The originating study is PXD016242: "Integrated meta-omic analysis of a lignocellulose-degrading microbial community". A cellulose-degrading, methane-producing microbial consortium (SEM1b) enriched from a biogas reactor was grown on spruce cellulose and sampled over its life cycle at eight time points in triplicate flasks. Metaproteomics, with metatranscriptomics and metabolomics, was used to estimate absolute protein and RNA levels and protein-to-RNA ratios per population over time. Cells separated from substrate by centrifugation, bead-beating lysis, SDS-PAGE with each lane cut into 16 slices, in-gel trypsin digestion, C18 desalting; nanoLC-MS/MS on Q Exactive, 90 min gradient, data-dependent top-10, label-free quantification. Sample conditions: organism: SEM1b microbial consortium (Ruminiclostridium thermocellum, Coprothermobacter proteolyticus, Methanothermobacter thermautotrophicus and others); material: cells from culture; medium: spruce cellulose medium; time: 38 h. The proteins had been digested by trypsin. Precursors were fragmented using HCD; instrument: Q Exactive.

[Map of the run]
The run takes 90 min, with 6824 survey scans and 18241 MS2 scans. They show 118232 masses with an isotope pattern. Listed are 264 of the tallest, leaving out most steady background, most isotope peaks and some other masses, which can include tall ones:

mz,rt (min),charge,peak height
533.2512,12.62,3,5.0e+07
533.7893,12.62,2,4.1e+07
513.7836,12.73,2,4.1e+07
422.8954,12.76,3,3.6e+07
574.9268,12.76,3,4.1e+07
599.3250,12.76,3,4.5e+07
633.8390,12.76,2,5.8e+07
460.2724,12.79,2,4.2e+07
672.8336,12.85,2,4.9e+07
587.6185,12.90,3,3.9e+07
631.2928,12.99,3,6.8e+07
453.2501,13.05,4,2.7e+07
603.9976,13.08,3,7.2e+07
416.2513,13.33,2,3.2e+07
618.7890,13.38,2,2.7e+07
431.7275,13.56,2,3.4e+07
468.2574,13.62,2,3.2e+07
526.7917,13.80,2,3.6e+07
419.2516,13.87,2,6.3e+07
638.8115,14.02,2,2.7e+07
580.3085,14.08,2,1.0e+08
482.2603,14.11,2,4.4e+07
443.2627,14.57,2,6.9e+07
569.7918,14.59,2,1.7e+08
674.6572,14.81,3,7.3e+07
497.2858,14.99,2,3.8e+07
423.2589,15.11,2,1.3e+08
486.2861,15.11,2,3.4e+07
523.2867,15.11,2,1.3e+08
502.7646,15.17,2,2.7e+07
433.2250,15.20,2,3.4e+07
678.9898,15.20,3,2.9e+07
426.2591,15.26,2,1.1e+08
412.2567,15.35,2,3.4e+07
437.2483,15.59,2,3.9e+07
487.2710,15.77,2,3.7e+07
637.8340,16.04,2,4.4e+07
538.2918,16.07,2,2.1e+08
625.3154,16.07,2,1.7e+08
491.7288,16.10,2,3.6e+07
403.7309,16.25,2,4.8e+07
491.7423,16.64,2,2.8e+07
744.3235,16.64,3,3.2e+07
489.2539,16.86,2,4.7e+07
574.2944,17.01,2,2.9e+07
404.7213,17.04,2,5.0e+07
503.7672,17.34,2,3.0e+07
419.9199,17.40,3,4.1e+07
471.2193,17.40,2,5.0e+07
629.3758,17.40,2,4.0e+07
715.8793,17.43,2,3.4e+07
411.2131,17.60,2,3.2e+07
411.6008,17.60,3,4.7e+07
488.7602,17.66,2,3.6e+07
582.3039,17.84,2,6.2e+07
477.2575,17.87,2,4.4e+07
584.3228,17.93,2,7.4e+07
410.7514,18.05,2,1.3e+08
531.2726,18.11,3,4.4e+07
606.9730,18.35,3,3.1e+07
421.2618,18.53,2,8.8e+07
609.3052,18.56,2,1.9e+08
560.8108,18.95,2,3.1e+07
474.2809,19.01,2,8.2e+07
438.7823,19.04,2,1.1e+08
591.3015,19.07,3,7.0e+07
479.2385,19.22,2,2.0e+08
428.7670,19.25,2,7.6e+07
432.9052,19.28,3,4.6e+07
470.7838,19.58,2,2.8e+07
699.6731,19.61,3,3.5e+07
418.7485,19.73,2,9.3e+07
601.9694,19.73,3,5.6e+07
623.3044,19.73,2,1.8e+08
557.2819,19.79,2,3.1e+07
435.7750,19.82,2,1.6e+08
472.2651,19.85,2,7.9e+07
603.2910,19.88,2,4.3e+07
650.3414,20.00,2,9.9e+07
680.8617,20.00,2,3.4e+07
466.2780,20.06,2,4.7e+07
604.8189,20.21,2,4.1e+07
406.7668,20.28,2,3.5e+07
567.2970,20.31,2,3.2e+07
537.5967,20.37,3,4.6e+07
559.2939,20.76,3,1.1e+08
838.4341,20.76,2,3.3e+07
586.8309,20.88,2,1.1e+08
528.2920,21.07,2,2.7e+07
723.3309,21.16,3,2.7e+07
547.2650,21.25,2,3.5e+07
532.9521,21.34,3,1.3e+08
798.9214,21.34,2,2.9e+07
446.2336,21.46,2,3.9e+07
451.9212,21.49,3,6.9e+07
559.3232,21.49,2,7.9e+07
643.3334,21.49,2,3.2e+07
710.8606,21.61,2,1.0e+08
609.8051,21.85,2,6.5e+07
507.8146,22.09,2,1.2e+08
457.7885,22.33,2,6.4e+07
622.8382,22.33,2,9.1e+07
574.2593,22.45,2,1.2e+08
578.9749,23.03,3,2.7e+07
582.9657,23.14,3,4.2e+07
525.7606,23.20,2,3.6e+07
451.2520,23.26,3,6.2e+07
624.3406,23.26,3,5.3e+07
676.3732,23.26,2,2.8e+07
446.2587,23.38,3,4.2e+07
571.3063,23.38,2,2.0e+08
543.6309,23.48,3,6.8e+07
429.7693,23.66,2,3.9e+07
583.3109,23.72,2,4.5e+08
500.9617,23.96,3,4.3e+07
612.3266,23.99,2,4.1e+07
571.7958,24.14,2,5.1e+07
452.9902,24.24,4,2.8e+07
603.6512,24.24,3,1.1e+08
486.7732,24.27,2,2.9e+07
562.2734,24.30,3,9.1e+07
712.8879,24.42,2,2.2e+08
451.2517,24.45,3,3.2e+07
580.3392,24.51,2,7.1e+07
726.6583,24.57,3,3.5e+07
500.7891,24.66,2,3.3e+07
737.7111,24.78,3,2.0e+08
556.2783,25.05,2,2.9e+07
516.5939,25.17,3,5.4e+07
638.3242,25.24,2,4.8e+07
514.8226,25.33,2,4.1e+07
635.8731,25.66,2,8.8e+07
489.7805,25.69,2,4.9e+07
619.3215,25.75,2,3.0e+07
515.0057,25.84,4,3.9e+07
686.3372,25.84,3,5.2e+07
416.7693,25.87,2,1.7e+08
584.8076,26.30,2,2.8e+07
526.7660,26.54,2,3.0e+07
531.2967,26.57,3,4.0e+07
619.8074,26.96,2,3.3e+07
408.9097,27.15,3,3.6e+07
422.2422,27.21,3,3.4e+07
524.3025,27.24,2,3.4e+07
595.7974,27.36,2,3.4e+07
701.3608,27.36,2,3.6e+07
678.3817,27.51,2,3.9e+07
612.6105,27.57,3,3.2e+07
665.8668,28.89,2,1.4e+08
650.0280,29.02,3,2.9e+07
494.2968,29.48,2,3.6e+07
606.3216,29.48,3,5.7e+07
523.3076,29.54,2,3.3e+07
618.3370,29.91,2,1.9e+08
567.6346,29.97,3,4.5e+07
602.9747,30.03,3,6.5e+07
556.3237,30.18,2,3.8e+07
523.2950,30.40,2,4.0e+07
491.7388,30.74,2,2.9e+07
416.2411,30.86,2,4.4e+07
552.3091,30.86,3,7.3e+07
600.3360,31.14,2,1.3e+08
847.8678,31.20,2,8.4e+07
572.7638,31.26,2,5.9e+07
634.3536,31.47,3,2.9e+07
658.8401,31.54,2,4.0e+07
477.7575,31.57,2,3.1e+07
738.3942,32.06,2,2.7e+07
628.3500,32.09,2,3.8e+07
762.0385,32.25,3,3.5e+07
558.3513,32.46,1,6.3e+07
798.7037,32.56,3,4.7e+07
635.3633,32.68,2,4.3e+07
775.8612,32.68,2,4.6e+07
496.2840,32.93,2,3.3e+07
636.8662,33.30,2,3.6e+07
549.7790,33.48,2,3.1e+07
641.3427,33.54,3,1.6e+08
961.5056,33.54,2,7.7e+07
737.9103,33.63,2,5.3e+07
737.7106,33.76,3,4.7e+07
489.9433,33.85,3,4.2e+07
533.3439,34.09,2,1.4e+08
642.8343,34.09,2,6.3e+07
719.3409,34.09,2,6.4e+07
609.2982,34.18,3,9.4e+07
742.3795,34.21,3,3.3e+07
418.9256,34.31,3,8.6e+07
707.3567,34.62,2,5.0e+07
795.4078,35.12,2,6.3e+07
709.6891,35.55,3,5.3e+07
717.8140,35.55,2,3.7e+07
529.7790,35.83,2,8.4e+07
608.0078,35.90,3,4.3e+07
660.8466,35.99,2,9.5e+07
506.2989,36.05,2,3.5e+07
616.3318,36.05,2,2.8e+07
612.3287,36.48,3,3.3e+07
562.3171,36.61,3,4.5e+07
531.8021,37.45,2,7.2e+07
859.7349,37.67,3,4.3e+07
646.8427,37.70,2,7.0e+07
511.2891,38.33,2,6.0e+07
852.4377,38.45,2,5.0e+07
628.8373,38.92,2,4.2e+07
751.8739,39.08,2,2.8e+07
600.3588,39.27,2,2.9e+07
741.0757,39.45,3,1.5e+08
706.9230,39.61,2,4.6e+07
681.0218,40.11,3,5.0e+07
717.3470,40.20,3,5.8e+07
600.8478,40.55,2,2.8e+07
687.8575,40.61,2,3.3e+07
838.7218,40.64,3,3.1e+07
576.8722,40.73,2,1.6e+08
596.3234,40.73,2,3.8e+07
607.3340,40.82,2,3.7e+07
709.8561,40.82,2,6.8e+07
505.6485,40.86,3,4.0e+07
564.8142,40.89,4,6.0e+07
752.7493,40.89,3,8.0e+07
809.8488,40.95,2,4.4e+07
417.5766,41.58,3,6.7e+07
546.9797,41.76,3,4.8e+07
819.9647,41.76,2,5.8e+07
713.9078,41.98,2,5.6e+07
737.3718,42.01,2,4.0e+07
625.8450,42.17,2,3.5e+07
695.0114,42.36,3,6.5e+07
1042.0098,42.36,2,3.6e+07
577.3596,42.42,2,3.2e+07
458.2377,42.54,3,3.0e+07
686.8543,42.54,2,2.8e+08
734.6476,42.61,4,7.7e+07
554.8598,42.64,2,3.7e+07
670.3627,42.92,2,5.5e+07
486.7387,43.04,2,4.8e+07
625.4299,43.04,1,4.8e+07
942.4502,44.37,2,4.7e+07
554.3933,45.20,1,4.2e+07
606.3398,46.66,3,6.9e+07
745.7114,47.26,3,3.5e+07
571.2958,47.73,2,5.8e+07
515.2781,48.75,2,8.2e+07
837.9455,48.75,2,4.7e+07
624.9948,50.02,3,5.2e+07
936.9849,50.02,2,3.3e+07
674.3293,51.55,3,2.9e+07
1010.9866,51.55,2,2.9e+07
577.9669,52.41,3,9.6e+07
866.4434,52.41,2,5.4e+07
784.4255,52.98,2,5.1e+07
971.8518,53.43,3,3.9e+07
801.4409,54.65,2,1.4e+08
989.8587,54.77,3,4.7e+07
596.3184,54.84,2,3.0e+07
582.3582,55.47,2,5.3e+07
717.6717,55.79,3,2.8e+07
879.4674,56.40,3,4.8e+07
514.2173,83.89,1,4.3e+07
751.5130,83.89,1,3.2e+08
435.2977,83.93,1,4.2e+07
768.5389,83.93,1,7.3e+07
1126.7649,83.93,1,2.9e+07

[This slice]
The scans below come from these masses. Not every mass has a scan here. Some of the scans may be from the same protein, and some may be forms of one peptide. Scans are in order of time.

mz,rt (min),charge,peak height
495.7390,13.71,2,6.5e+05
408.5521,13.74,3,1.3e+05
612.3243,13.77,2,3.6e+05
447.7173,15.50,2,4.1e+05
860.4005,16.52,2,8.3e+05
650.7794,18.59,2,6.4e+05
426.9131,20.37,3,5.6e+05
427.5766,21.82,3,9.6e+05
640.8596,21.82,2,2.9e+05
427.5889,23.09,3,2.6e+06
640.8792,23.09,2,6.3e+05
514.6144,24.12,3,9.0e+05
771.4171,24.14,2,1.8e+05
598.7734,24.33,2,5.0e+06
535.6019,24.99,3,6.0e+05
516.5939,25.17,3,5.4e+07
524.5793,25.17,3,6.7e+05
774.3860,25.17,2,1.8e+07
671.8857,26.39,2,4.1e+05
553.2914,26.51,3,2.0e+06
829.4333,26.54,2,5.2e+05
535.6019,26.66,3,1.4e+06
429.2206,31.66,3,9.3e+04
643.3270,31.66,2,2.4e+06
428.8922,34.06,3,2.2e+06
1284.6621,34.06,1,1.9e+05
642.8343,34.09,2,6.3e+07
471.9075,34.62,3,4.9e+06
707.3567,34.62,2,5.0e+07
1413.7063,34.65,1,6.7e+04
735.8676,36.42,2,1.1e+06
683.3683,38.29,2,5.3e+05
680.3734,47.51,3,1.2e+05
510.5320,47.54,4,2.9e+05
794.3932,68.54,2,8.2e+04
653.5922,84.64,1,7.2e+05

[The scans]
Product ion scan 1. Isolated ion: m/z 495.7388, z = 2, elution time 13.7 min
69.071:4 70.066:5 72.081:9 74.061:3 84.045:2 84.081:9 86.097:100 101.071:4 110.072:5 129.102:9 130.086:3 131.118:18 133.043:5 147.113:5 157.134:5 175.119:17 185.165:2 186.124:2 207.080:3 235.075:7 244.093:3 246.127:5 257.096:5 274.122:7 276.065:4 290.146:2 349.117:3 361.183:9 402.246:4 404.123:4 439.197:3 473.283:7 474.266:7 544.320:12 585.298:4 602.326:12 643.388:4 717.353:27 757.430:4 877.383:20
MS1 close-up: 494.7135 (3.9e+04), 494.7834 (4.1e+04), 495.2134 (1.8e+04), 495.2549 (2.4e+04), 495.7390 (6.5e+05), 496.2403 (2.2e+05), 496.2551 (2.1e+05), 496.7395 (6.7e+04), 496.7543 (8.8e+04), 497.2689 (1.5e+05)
Proposed peptide: IC(+57.02)DQIADR - 99%
Protein: S-adenosylmethionine synthase (metK1, L7VR89, Thermoclostridium stercorarium)
Ions assigned: 84.045: imm(Q-NH3) | 86.097: imm(L/I) | 101.071: imm(Q) | 133.043: imm(C(cam)) | 175.119: y(1) | 244.093: internal DQ | 246.127: a(2) | 274.122: b(2) | 276.065: internal C(+57.02)D | 290.146: y(2) | 361.183: y(3) | 404.123: internal C(+57.02)DQ | 439.197: y(7)++ | 474.266: y(4) | 585.298: y(5)-NH3 | 602.326: y(5) | 717.353: y(6) | 877.383: y(7)

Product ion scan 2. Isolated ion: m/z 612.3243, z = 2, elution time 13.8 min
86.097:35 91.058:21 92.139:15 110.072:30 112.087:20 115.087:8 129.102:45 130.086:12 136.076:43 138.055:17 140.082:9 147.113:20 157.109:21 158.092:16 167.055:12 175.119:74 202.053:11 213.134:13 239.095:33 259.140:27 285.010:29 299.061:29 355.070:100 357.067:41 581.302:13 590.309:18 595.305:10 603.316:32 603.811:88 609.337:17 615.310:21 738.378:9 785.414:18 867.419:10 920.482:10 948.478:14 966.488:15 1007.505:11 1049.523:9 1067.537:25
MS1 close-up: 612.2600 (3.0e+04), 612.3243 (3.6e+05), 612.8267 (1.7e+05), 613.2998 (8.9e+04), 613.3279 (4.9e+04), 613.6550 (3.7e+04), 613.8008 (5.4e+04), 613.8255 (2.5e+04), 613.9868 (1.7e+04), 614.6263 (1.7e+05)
Proposed peptide: RTVEEIGYTR - 99%
Protein: S-adenosylmethionine synthase (metK, A0A1H2QWW9, Tepidimicrobium xylanilyticum)
Ions assigned: 86.097: imm(L/I) | 112.087: imm(R-NH3) | 136.076: imm(Y) | 157.109: y(1)-H2O | 158.092: y(1)-NH3 | 175.119: y(1) | 259.140: y(2)-NH3 | 603.316: precursor-H2O++ | 603.811: precursor-NH3++ | 609.337: y(5) | 615.310: b(5) | 738.378: y(6) | 785.414: b(7) | 867.419: y(7) | 920.482: a(8) | 948.478: b(8) | 966.488: y(8) | 1049.523: b(9) | 1067.537: y(9)

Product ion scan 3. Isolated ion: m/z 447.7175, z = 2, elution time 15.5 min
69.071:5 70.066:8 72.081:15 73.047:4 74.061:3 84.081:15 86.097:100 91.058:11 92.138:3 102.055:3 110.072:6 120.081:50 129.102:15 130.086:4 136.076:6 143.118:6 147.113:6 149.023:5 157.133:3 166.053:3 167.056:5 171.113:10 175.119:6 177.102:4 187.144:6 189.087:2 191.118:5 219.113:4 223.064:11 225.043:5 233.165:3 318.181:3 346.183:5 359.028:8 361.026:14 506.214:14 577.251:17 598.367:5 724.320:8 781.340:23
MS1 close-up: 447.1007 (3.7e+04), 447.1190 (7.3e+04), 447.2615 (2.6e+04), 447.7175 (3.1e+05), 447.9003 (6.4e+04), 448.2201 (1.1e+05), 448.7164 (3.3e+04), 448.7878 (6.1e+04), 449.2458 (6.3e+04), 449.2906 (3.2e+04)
Proposed peptide: IGFAC(+57.02)GNR - 99%
Protein: Aminotransferase (aspC, L7VIP0, Thermoclostridium stercorarium)
Ions assigned: 86.097: imm(L/I) | 120.081: imm(F) | 143.118: a(2) | 171.113: b(2) | 175.119: y(1) | 191.118: internal FA-CO | 219.113: internal FA | 318.181: b(3) | 346.183: y(3) | 506.214: y(4) | 577.251: y(5) | 724.320: y(6) | 781.340: y(7)

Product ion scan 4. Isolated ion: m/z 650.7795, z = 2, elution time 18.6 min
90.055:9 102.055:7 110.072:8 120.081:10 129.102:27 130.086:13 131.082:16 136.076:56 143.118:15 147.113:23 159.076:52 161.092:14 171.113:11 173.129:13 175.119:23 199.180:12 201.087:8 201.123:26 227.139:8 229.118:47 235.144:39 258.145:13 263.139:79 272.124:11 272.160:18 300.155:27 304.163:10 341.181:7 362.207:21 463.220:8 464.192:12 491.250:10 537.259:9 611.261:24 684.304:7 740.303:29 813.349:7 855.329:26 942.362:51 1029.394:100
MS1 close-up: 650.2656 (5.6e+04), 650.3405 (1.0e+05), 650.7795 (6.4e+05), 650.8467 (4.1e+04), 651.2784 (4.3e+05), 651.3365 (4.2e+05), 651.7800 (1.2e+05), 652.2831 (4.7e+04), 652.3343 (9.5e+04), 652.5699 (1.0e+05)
Proposed peptide: TGLSSDEFC(+57.02)ER - 99%
Protein: Aminotransferase (aspC, L7VIP0, Thermoclostridium stercorarium)
Ions assigned: 102.055: imm(E) | 120.081: imm(F) | 131.082: a(2) | 143.118: internal GL-CO | 159.076: b(2) | 171.113: internal GL | 173.129: internal LS-CO | 175.119: y(1) | 201.123: internal LS | 258.145: internal GLS | 272.160: b(3) | 304.163: y(2) | 341.181: b(4)-H2O | 464.192: y(3) | 611.261: y(4) | 740.303: y(5) | 855.329: y(6) | 942.362: y(7) | 1029.394: y(8)

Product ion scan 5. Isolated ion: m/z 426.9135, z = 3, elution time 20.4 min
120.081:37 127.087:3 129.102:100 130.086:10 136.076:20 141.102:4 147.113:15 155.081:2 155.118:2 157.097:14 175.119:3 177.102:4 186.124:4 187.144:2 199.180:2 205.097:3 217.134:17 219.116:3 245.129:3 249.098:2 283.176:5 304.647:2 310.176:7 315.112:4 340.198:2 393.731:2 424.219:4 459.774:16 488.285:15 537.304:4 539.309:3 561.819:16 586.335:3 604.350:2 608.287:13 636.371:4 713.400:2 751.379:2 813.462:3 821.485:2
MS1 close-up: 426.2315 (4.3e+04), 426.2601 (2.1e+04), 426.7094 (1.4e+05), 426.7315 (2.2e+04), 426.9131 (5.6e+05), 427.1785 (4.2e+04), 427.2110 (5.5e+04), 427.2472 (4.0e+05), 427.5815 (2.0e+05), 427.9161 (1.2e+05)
Proposed peptide: GVFGPK(+57.02)VINYK - 75%
Protein: Pyruvate flavodoxin/ferredoxin oxidoreductase domain protein (Cthe_2392, A3DI15, Acetivibrio thermocellus), if the peptide is right
Ions assigned: 120.081: imm(F) | 127.087: internal GP-CO | 129.102: a(2) | 130.086: y(1)-NH3 | 136.076: imm(Y) | 147.113: y(1) | 155.081: internal GP | 157.097: b(2) | 177.102: internal FG-CO | 205.097: internal FG | 283.176: internal PK(+57.02) | 310.176: y(2) | 340.198: internal GPK(+57.02) | 424.219: y(3) | 459.774: y(7)++ | 488.285: y(8)++ | 537.304: y(4) | 561.819: y(9)++ | 636.371: y(5) | 821.485: y(6)

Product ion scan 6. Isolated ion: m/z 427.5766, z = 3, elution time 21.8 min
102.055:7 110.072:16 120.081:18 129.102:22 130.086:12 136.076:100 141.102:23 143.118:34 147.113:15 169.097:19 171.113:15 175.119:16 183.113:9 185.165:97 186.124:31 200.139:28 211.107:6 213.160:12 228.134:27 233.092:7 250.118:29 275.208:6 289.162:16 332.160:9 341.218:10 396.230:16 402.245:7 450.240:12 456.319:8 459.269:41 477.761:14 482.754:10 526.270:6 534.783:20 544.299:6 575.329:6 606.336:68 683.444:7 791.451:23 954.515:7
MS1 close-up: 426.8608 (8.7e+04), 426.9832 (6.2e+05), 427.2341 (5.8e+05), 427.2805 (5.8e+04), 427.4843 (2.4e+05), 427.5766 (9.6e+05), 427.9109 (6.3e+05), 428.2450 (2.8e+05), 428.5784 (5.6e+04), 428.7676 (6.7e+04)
Proposed peptide: VINYK(+57.02)FGLGGR - 90%
Protein: Pyruvate flavodoxin/ferredoxin oxidoreductase domain protein (Cthe_2392, A3DI15, Acetivibrio thermocellus)
Ions assigned: 120.081: imm(F) | 136.076: imm(Y) | 143.118: internal GL-CO | 171.113: internal GL | 175.119: y(1) | 185.165: a(2) | 200.139: internal IN-CO | 213.160: b(2) | 228.134: internal IN | 289.162: y(3) | 396.230: y(7)++ | 402.245: y(4) | 459.269: y(5) | 477.761: y(8)++ | 526.270: y(9)-NH3++ | 534.783: y(9)++ | 606.336: y(6) | 791.451: y(7) | 954.515: y(8)

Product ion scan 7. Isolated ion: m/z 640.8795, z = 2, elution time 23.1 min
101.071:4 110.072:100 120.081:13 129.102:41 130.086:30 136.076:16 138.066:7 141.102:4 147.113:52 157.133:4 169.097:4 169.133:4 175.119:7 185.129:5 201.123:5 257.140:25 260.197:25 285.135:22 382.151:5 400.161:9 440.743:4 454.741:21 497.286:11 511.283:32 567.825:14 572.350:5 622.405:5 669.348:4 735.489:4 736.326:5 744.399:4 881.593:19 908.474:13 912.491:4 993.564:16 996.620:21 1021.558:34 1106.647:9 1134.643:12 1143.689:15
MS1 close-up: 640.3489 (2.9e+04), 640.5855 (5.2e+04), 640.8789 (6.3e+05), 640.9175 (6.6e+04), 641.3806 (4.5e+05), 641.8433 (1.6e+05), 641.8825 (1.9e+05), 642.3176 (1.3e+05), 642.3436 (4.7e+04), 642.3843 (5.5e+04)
Proposed peptide: HFDLRPAAIIK - 99%
Protein: S-adenosylmethionine synthase (metK, A0A1H2QWW9, Tepidimicrobium xylanilyticum)
Ions assigned: 110.072: imm(H) | 120.081: imm(F) | 129.102: y(1)-H2O | 130.086: y(1)-NH3 | 141.102: internal PA-CO | 147.113: y(1) | 157.133: internal AI-CO | 169.097: internal PA | 185.129: internal AI | 257.140: a(2) | 260.197: y(2) | 285.135: b(2) | 382.151: b(3)-H2O | 400.161: b(3) | 454.741: b(8)++ | 511.283: b(9)++ | 567.825: b(10)++ | 572.350: y(10)++ | 669.348: b(5) | 881.593: y(8) | 908.474: b(8) | 993.564: a(9) | 996.620: y(9) | 1021.558: b(9) | 1106.647: a(10) | 1134.643: b(10) | 1143.689: y(10)

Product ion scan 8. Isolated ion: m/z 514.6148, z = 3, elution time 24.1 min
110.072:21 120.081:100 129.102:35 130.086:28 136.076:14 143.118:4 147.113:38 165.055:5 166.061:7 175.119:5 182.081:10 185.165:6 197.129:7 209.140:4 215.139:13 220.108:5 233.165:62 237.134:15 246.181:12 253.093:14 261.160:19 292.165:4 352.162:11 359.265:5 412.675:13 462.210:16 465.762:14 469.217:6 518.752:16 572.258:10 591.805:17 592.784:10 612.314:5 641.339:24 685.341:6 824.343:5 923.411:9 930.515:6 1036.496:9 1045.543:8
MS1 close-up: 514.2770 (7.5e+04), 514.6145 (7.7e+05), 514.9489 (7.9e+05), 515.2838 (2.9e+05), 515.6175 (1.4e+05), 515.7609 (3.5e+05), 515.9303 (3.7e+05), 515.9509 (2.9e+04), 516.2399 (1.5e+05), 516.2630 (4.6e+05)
Proposed peptide: FIVHDWRNDIVK - 99%
Protein: LarA-like N-terminal domain-containing protein (TEPIRE1_1890, U4QJC7, Tepidanaerobacter acetatoxydans)
Ions assigned: 110.072: imm(H) | 120.081: imm(F) | 129.102: y(1)-H2O | 130.086: y(1)-NH3 | 147.113: y(1) | 209.140: internal VH-CO | 233.165: a(2) | 237.134: internal VH | 246.181: y(2) | 253.093: internal HD | 261.160: b(2) | 352.162: internal VHD | 359.265: y(3) | 465.762: y(7)++ | 572.258: internal DWRN | 591.805: y(9)++ | 612.314: b(5) | 641.339: y(10)++ | 930.515: y(7) | 1045.543: y(8)

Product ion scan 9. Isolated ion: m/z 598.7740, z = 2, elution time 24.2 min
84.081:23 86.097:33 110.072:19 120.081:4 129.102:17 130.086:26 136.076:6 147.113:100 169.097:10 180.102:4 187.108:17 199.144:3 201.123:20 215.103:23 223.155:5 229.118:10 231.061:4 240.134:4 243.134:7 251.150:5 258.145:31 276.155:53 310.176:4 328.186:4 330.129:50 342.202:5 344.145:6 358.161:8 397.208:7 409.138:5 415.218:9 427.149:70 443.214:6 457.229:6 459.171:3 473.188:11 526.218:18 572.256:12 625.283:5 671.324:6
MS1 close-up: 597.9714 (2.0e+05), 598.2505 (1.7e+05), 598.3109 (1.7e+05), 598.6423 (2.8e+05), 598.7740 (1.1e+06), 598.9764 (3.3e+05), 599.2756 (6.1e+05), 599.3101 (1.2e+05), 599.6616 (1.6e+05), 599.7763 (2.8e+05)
Proposed peptide: VDDIEVVC(+47.98)EK - 90%
Protein: Pyruvate flavodoxin/ferredoxin oxidoreductase domain protein (Cthe_2392, A3DI15, Acetivibrio thermocellus)
Ions assigned: 84.081: imm(K-NH3) | 86.097: imm(L/I) | 129.102: y(1)-H2O | 130.086: y(1)-NH3 | 147.113: y(1) | 187.108: a(2) | 199.144: internal VV | 201.123: internal DI-CO | 215.103: b(2) | 229.118: internal DI | 231.061: internal DD | 243.134: internal IE | 258.145: y(2)-H2O | 276.155: y(2) | 310.176: internal EVV-H2O | 328.186: internal EVV | 330.129: b(3) | 342.202: internal IEV | 344.145: internal DDI | 358.161: internal DIE | 409.138: y(3)-H2O | 415.218: a(4) | 427.149: y(3) | 443.214: b(4) | 457.229: internal DIEV | 473.188: internal DDIE | 526.218: y(4) | 572.256: b(5) | 625.283: y(5) | 671.324: b(6)

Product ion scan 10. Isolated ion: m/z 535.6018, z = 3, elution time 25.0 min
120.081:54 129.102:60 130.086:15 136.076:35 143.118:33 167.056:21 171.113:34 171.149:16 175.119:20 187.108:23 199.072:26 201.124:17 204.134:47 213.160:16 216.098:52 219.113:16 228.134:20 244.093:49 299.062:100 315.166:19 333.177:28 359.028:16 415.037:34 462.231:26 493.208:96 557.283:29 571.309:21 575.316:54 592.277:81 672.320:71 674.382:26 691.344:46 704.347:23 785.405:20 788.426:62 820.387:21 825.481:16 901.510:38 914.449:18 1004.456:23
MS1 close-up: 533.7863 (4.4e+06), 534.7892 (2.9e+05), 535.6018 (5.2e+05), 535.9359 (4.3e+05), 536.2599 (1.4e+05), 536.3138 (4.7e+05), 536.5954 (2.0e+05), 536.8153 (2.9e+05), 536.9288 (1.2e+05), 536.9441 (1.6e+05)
Proposed peptide: DVKVDDIEVVC(+57.02)EK(+57.02) - 55%; alternatively DVKVDDIEVVC(+57.02)E(+57.02)K - 20%
These differ only in where the modification sits.
Protein: Pyruvate flavodoxin/ferredoxin oxidoreductase domain protein (Cthe_2392, A3DI15, Acetivibrio thermocellus), if the peptide is right
Ions assigned (first sequence): 187.108: a(2) | 204.134: y(1) | 315.166: y(2)-H2O | 333.177: y(2) | 493.208: y(3) | 592.277: y(4) | 672.320: b(6) | 691.344: y(5) | 785.405: b(7) | 820.387: y(6) | 914.449: b(8)

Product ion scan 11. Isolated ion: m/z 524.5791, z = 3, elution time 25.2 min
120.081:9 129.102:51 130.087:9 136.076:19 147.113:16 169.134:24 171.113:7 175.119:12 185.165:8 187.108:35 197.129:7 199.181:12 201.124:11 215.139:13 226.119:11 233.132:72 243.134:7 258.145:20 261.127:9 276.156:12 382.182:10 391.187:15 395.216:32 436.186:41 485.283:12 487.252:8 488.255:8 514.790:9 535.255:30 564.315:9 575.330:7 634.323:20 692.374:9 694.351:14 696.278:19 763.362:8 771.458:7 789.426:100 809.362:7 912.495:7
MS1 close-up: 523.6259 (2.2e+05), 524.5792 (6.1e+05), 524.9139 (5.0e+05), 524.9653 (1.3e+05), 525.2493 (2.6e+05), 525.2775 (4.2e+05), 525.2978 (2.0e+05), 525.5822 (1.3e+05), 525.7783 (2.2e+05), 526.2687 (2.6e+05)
Proposed peptide: DVKVDDIEVVC(+57.02)EK + an aluminium ion in place of three protons (+23.958 Da) (site open) - 90%
Protein: Pyruvate flavodoxin/ferredoxin oxidoreductase domain protein (Cthe_2392, A3DI15, Acetivibrio thermocellus)
Ions assigned: 129.102: y(1)-H2O | 130.087: y(1)-NH3 | 147.113: y(1) | 187.108: a(2) | 258.145: y(2)-H2O | 276.156: y(2) | 382.182: y(6)++ | 436.186: y(3) | 535.255: y(4) | 634.323: y(5) | 696.278: b(6) | 763.362: y(6) | 809.362: b(7)

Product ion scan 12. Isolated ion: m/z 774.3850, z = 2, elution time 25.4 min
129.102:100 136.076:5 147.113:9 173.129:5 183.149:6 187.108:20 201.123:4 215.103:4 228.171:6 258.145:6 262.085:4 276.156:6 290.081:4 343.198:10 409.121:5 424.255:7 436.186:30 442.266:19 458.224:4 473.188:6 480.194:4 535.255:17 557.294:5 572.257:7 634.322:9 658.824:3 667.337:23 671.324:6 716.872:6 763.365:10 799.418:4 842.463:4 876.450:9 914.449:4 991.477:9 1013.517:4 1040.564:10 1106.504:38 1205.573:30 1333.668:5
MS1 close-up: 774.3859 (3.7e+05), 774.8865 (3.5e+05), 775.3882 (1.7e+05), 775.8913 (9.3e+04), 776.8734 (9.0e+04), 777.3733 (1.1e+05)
Relative to scan 11, this peptide measures about 23.96 Da lighter. Shared peaks include that scan's y(1), y(2), y(3), y(4), y(5) and y(6).
Proposed peptide: DVKVDDIEVVC(+57.02)EK - 99%
Protein: Pyruvate flavodoxin/ferredoxin oxidoreductase domain protein (Cthe_2392, A3DI15, Acetivibrio thermocellus)
Ions assigned: 129.102: y(1)-H2O | 147.113: y(1) | 187.108: a(2) | 215.103: b(2) | 228.171: internal VK | 258.145: y(2)-H2O | 262.085: internal C(+57.02)E-CO | 276.156: y(2) | 290.081: internal C(+57.02)E | 343.198: b(3) | 424.255: b(4)-H2O | 436.186: y(3) | 442.266: b(4) | 458.224: internal KVDD | 473.188: internal DDIE | 535.255: y(4) | 557.294: b(5) | 634.322: y(5) | 658.824: y(11)-NH3++ | 667.337: y(11)++ | 716.872: y(12)++ | 763.365: y(6) | 876.450: y(7) | 914.449: b(8) | 991.477: y(8) | 1013.517: b(9) | 1106.504: y(9) | 1205.573: y(10) | 1333.668: y(11)

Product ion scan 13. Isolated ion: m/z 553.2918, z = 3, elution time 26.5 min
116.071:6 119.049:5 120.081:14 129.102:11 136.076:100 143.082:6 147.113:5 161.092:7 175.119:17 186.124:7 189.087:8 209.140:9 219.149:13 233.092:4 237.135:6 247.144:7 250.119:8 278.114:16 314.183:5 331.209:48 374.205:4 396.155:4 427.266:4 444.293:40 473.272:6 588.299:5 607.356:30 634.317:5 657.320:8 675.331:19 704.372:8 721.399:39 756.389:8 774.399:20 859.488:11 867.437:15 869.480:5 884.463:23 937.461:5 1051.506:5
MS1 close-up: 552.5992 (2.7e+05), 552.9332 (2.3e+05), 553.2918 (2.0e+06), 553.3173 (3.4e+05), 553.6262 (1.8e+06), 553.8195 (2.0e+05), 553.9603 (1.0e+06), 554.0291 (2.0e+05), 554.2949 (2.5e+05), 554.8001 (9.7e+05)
Proposed peptide: STGKVDSVYNYLGVR - 99%
Protein: Pyruvate flavodoxin/ferredoxin oxidoreductase domain protein (Cthe_2392, A3DI15, Acetivibrio thermocellus)
Ions assigned: 136.076: imm(Y) | 161.092: a(2) | 175.119: y(1) | 186.124: internal GK | 189.087: b(2) | 250.119: internal YN-CO | 278.114: internal YN | 314.183: y(3)-NH3 | 331.209: y(3) | 374.205: b(4) | 427.266: y(4)-NH3 | 444.293: y(4) | 473.272: b(5) | 588.299: b(6) | 607.356: y(5) | 634.317: y(11)-NH3++ | 657.320: b(7)-H2O | 675.331: b(7) | 704.372: y(6)-NH3 | 721.399: y(6) | 756.389: b(8)-H2O | 774.399: b(8) | 867.437: y(7)-NH3 | 884.463: y(7) | 937.461: b(9) | 1051.506: b(10)

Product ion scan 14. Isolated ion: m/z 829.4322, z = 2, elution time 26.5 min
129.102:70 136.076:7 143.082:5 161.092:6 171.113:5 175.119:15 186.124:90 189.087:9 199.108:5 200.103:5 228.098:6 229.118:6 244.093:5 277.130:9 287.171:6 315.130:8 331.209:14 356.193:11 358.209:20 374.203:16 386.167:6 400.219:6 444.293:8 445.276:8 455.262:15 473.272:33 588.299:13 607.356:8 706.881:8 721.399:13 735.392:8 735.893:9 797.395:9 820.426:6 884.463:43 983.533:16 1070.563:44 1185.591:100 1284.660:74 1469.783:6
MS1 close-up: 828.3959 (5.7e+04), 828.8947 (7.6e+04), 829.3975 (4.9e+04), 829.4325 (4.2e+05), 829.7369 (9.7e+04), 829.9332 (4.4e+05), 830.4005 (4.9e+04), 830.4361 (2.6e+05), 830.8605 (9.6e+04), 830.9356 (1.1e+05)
Same neutral mass as scan 13, at another charge and at about the same time. Recurring here: that scan's b(5), b(6), y(1), y(3), y(4), y(5), y(6) and y(7).
Proposed peptide: STGKVDSVYNYLGVR - 99%
Protein: Pyruvate flavodoxin/ferredoxin oxidoreductase domain protein (Cthe_2392, A3DI15, Acetivibrio thermocellus)
Ions assigned: 136.076: imm(Y) | 161.092: a(2) | 171.113: internal LG | 175.119: y(1) | 186.124: internal GK | 189.087: b(2) | 228.098: b(3)-H2O | 287.171: internal TGK | 331.209: y(3) | 356.193: b(4)-H2O | 374.203: b(4) | 400.219: internal GKVD | 444.293: y(4) | 445.276: a(5) | 455.262: b(5)-H2O | 473.272: b(5) | 588.299: b(6) | 607.356: y(5) | 706.881: y(12)++ | 721.399: y(6) | 735.392: y(13)++ | 735.893: y(13)++ isotope | 820.426: precursor-H2O++ | 884.463: y(7) | 983.533: y(8) | 1070.563: y(9) | 1185.591: y(10) | 1284.660: y(11) | 1469.783: y(13)

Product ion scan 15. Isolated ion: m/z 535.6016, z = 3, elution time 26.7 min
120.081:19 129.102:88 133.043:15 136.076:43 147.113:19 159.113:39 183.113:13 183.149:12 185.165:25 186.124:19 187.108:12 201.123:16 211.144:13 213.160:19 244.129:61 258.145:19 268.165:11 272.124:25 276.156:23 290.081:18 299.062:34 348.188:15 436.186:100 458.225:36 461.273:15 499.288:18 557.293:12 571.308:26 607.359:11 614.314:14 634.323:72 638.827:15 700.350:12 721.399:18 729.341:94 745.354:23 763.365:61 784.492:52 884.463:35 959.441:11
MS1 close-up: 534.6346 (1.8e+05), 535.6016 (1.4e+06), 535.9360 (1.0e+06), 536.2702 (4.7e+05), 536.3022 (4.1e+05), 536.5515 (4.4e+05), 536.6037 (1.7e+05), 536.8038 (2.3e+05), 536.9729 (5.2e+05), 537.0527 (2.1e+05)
Against scan 12, the neutral mass is about 57.03 Da heavier. Shared peaks include that scan's y(1), y(2), y(3), y(5) and y(6). Moved by the same mass: scan 12's b(2) to 272.124, b(4) to 499.288, b(5) to 614.314.
Proposed peptide: (+57.02)-DVKVDDIEVVC(+57.02)EK - 70%
Protein: Pyruvate flavodoxin/ferredoxin oxidoreductase domain protein (Cthe_2392, A3DI15, Acetivibrio thermocellus), if the peptide is right
Ions assigned: 129.102: y(1)-H2O | 133.043: imm(C(cam)) | 147.113: y(1) | 244.129: a(2) | 258.145: y(2)-H2O | 272.124: b(2) | 276.156: y(2) | 290.081: internal C(+57.02)E | 436.186: y(3) | 458.225: internal KVDD | 499.288: b(4) | 614.314: b(5) | 634.323: y(5) | 729.341: b(6) | 745.354: y(6)-H2O | 763.365: y(6)

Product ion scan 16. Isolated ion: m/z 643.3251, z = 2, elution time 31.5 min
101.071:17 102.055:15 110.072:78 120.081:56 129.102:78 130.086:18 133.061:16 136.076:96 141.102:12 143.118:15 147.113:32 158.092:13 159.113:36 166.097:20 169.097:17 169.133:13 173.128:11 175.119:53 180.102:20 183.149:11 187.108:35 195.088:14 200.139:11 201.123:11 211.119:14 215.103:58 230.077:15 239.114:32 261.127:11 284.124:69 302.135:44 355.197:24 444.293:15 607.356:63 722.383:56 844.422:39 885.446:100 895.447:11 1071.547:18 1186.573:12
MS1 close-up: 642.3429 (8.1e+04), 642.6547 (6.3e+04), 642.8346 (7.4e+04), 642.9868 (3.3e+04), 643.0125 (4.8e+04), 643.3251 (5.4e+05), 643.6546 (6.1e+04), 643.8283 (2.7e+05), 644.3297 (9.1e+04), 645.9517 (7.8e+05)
Compared with scan 14, the neutral mass is about 372.21 Da lighter. The peaks in common include scan 14's y(1), y(4) and y(5).
Proposed peptide: VDSVYN(+0.98)YLGVR - 99%
Protein: Pyruvate flavodoxin/ferredoxin oxidoreductase domain protein (Cthe_2392, A3DI15, Acetivibrio thermocellus)
Ions assigned: 136.076: imm(Y) | 158.092: y(1)-NH3 | 175.119: y(1) | 187.108: a(2) | 215.103: b(2) | 284.124: b(3)-H2O | 302.135: b(3) | 444.293: y(4) | 607.356: y(5) | 722.383: y(6) | 885.446: y(7) | 1071.547: y(9) | 1186.573: y(10)

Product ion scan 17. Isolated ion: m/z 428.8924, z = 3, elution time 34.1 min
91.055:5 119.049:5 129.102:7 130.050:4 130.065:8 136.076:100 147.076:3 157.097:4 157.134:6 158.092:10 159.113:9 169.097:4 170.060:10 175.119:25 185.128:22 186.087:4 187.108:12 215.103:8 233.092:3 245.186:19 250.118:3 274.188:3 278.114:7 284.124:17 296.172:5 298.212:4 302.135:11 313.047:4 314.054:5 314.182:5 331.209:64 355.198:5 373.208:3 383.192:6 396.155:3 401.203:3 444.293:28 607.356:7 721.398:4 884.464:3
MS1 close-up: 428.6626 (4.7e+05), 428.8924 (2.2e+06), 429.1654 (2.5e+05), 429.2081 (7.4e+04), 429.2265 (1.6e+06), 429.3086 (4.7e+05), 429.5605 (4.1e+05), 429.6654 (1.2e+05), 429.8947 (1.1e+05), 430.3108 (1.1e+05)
Relative to scan 16, this peptide measures about 0.98 Da lighter. The peaks in common include scan 16's b(2), b(3), y(1), y(4) and y(5). Moved by the same mass: that scan's y(6) to 721.398, y(7) to 884.464.
Proposed peptide: VDSVYNYLGVR - 99%
Protein: Pyruvate flavodoxin/ferredoxin oxidoreductase domain protein (Cthe_2392, A3DI15, Acetivibrio thermocellus)
Ions assigned: 129.102: internal GV-CO | 136.076: imm(Y) | 157.097: internal GV | 158.092: y(1)-NH3 | 175.119: y(1) | 187.108: a(2) | 215.103: b(2) | 250.118: internal YN-CO | 274.188: y(2) | 278.114: internal YN | 284.124: b(3)-H2O | 302.135: b(3) | 314.182: y(3)-NH3 | 331.209: y(3) | 373.208: a(4) | 383.192: b(4)-H2O | 401.203: b(4) | 444.293: y(4) | 607.356: y(5) | 721.398: y(6) | 884.464: y(7)

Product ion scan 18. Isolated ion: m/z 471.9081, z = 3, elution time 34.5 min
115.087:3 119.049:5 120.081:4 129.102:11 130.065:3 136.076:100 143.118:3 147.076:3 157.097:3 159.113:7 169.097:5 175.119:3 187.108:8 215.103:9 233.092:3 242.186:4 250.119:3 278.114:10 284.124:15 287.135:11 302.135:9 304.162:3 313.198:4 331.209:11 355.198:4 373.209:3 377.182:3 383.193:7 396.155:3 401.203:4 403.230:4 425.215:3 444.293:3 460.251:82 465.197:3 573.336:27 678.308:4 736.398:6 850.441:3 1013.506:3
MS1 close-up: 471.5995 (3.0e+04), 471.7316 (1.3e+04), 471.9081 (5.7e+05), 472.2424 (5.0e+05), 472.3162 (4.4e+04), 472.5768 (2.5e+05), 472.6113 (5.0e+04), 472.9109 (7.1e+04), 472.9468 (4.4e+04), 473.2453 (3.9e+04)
Against scan 17, this peptide measures about 129.05 Da heavier. Recurring here: that scan's b(2), b(3) and b(4). Shifted by that mass: scan 17's y(1) to 304.162 (y(2) here), y(2) to 403.230 (y(3) here), y(3) to 460.251 (y(4) here), y(4) to 573.336 (y(5) here), y(5) to 736.398 (y(6) here).
Proposed peptide: VDSVYNYLGVRE - 99%
Protein: Pyruvate flavodoxin/ferredoxin oxidoreductase domain protein (Cthe_2392, A3DI15, Acetivibrio thermocellus)
Ions assigned: 129.102: internal GV-CO | 136.076: imm(Y) | 157.097: internal GV | 187.108: a(2) | 215.103: b(2) | 250.119: internal YN-CO | 278.114: internal YN | 284.124: b(3)-H2O | 287.135: y(2)-NH3 | 302.135: b(3) | 304.162: y(2) | 313.198: internal GVR | 373.209: a(4) | 377.182: internal VYN | 383.193: b(4)-H2O | 401.203: b(4) | 403.230: y(3) | 460.251: y(4) | 465.197: internal DSVY | 573.336: y(5) | 678.308: b(6) | 736.398: y(6) | 850.441: y(7) | 1013.506: y(8)

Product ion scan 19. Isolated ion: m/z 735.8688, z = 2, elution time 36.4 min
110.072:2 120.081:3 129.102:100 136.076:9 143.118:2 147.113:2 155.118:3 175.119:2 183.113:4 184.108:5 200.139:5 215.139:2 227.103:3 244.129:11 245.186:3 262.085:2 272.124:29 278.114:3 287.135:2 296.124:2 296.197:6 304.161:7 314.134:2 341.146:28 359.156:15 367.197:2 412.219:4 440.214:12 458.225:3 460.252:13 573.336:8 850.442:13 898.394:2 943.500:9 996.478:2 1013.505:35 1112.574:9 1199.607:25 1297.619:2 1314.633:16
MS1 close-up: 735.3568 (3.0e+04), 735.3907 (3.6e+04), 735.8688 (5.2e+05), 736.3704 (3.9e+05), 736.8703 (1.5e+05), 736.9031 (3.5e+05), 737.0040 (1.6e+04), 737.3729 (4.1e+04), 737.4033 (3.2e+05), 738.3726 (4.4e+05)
Against scan 18, this peptide measures about 57.02 Da heavier. Shared peaks include that scan's y(2), y(4), y(5), y(7) and y(8). Shifted by that mass: that scan's b(2) to 272.124, b(3) to 359.156, b(4) to 458.225.
Proposed peptide: (+57.02)-VDSVYNYLGVRE - 80%
Protein: Pyruvate flavodoxin/ferredoxin oxidoreductase domain protein (Cthe_2392, A3DI15, Acetivibrio thermocellus), if the peptide is right
Ions assigned: 129.102: a(1) | 136.076: imm(Y) | 244.129: a(2) | 272.124: b(2) | 278.114: internal YN | 287.135: y(2)-NH3 | 304.161: y(2) | 341.146: b(3)-H2O | 359.156: b(3) | 440.214: b(4)-H2O | 458.225: b(4) | 460.252: y(4) | 573.336: y(5) | 850.442: y(7) | 898.394: b(7) | 996.478: y(8)-NH3 | 1013.505: y(8) | 1112.574: y(9) | 1199.607: y(10) | 1314.633: y(11)

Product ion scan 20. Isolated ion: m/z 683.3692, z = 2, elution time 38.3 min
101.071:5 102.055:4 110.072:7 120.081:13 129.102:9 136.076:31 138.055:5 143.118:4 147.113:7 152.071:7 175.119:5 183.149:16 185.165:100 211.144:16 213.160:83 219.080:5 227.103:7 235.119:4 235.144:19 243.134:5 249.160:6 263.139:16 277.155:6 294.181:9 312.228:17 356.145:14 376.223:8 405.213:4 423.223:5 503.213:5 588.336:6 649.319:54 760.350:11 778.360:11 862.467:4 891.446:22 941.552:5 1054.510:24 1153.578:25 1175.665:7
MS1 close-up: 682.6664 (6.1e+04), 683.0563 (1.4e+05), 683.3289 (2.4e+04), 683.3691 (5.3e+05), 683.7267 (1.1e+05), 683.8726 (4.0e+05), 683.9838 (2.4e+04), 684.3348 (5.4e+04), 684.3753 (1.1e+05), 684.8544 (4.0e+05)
Proposed peptide: not identified

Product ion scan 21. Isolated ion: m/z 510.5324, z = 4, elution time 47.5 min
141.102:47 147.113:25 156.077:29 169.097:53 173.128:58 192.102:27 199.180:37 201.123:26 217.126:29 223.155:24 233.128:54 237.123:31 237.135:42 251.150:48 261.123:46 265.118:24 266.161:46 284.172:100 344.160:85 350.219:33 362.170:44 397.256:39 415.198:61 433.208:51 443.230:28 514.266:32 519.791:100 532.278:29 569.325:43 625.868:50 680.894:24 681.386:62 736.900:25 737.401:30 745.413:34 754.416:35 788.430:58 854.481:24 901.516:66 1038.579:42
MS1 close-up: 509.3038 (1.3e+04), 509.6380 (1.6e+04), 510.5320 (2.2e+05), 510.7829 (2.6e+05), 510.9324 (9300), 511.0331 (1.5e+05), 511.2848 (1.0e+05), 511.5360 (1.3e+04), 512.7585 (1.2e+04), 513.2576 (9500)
Proposed peptide: APYTVEQIVHLYDLLHK - 99%
Protein: Pyruvate carboxyltransferase (Cthe_3157, A3DK73, Acetivibrio thermocellus)
Ions assigned: 141.102: a(2) | 147.113: y(1) | 169.097: b(2) | 173.128: internal TV-CO | 201.123: internal TV | 223.155: internal HL-CO | 233.128: internal PY-CO | 237.123: internal YT-CO | 237.135: internal VH | 251.150: internal HL | 261.123: internal PY | 265.118: internal YT | 266.161: y(2)-H2O | 284.172: y(2) | 344.160: internal PYT-H2O | 350.219: internal IVH | 362.170: internal PYT | 397.256: y(3) | 415.198: b(4)-H2O | 433.208: b(4) | 514.266: b(5)-H2O | 519.791: y(8)++ | 532.278: b(5) | 569.325: y(9)++ | 625.868: y(10)++ | 680.894: y(11)-H2O++ | 681.386: y(11)-NH3++ | 745.413: y(12)-H2O++ | 754.416: y(12)++ | 788.430: y(6) | 854.481: y(14)++ | 901.516: y(7) | 1038.579: y(8)

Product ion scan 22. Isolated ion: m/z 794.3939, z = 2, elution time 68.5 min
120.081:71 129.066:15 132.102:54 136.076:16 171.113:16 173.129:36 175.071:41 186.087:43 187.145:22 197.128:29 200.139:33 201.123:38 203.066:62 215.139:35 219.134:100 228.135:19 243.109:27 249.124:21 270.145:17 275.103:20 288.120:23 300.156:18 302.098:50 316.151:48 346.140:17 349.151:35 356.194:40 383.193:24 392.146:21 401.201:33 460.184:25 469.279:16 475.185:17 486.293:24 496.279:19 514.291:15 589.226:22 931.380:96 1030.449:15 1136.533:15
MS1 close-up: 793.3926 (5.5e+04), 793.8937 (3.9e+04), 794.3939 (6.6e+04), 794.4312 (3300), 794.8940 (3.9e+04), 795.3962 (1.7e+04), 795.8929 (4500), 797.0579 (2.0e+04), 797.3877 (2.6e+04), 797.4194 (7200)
Proposed peptide: unknown

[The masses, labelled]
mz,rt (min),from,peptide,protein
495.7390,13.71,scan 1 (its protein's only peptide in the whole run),IC(+57.02)DQIADR,metK1 (rests on one peptide)
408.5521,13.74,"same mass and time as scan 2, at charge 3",RTVEEIGYTR,metK
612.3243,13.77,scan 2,RTVEEIGYTR,metK
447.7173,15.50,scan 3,IGFAC(+57.02)GNR,aspC
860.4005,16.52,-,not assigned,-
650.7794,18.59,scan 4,TGLSSDEFC(+57.02)ER,aspC
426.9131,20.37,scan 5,GVFGPK(+57.02)VINYK (uncertain),"Pyruvate flavodoxin/ferredoxin oxidoreductase domain protein (A3DI15), if the peptide is right"
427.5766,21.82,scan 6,VINYK(+57.02)FGLGGR,Pyruvate flavodoxin/ferredoxin oxidoreductase domain protein (A3DI15)
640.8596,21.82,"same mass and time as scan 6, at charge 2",VINYK(+57.02)FGLGGR,Pyruvate flavodoxin/ferredoxin oxidoreductase domain protein (A3DI15)
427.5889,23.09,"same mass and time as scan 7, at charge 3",HFDLRPAAIIK,metK
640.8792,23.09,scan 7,HFDLRPAAIIK,metK
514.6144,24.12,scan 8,FIVHDWRNDIVK,LarA-like N-terminal domain-containing protein (U4QJC7)
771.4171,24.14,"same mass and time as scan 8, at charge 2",FIVHDWRNDIVK,LarA-like N-terminal domain-containing protein (U4QJC7)
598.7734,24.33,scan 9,VDDIEVVC(+47.98)EK,Pyruvate flavodoxin/ferredoxin oxidoreductase domain protein (A3DI15)
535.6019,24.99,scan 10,DVKVDDIEVVC(+57.02)EK(+57.02) (uncertain),"Pyruvate flavodoxin/ferredoxin oxidoreductase domain protein (A3DI15), if the peptide is right"
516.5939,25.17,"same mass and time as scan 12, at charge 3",DVKVDDIEVVC(+57.02)EK,Pyruvate flavodoxin/ferredoxin oxidoreductase domain protein (A3DI15)
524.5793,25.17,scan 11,"DVKVDDIEVVC(+57.02)EK and an aluminium ion in place of three protons (+23.958 Da), position not fixed by the fragments",Pyruvate flavodoxin/ferredoxin oxidoreductase domain protein (A3DI15)
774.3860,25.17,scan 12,DVKVDDIEVVC(+57.02)EK,Pyruvate flavodoxin/ferredoxin oxidoreductase domain protein (A3DI15)
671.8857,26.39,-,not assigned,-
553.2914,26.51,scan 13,STGKVDSVYNYLGVR,Pyruvate flavodoxin/ferredoxin oxidoreductase domain protein (A3DI15)
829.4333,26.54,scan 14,STGKVDSVYNYLGVR,Pyruvate flavodoxin/ferredoxin oxidoreductase domain protein (A3DI15)
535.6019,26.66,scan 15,(+57.02)-DVKVDDIEVVC(+57.02)EK (uncertain),"Pyruvate flavodoxin/ferredoxin oxidoreductase domain protein (A3DI15), if the peptide is right"
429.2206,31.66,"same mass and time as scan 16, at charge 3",VDSVYN(+0.98)YLGVR,Pyruvate flavodoxin/ferredoxin oxidoreductase domain protein (A3DI15)
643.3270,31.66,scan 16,VDSVYN(+0.98)YLGVR,Pyruvate flavodoxin/ferredoxin oxidoreductase domain protein (A3DI15)
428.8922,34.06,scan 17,VDSVYNYLGVR,Pyruvate flavodoxin/ferredoxin oxidoreductase domain protein (A3DI15)
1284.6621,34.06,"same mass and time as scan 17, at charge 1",VDSVYNYLGVR,Pyruvate flavodoxin/ferredoxin oxidoreductase domain protein (A3DI15)
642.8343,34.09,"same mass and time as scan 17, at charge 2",VDSVYNYLGVR,Pyruvate flavodoxin/ferredoxin oxidoreductase domain protein (A3DI15)
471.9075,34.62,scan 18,VDSVYNYLGVRE,Pyruvate flavodoxin/ferredoxin oxidoreductase domain protein (A3DI15)
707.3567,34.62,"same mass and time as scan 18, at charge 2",VDSVYNYLGVRE,Pyruvate flavodoxin/ferredoxin oxidoreductase domain protein (A3DI15)
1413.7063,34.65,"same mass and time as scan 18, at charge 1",VDSVYNYLGVRE,Pyruvate flavodoxin/ferredoxin oxidoreductase domain protein (A3DI15)
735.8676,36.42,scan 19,(+57.02)-VDSVYNYLGVRE (uncertain),"Pyruvate flavodoxin/ferredoxin oxidoreductase domain protein (A3DI15), if the peptide is right"
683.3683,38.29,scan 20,not assigned,-
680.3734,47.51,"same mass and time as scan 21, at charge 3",APYTVEQIVHLYDLLHK,Pyruvate carboxyltransferase (A3DK73)
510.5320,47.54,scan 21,APYTVEQIVHLYDLLHK,Pyruvate carboxyltransferase (A3DK73)
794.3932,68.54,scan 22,not assigned,-
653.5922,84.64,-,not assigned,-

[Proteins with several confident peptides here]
- Scans 2 and 7: 2 peptides of S-adenosylmethionine synthase (metK, A0A1H2QWW9, Tepidimicrobium xylanilyticum). These scans cover residues 71-80 and 342-352 of its 395 residues.
- Scans 3 and 4: 2 peptides of Aminotransferase (aspC, L7VIP0, Thermoclostridium stercorarium). These scans cover residues 245-252 and 329-339 of its 388 residues.
- Scans 6, 9, 11, 12, 13, 14, 16, 17 and 18: 6 peptides of Pyruvate flavodoxin/ferredoxin oxidoreductase domain protein (Cthe_2392, A3DI15, Acetivibrio thermocellus). These scans cover residues 350-373 and 379-394 of its 394 residues. Scans 5, 10, 15 and 19 may belong here too.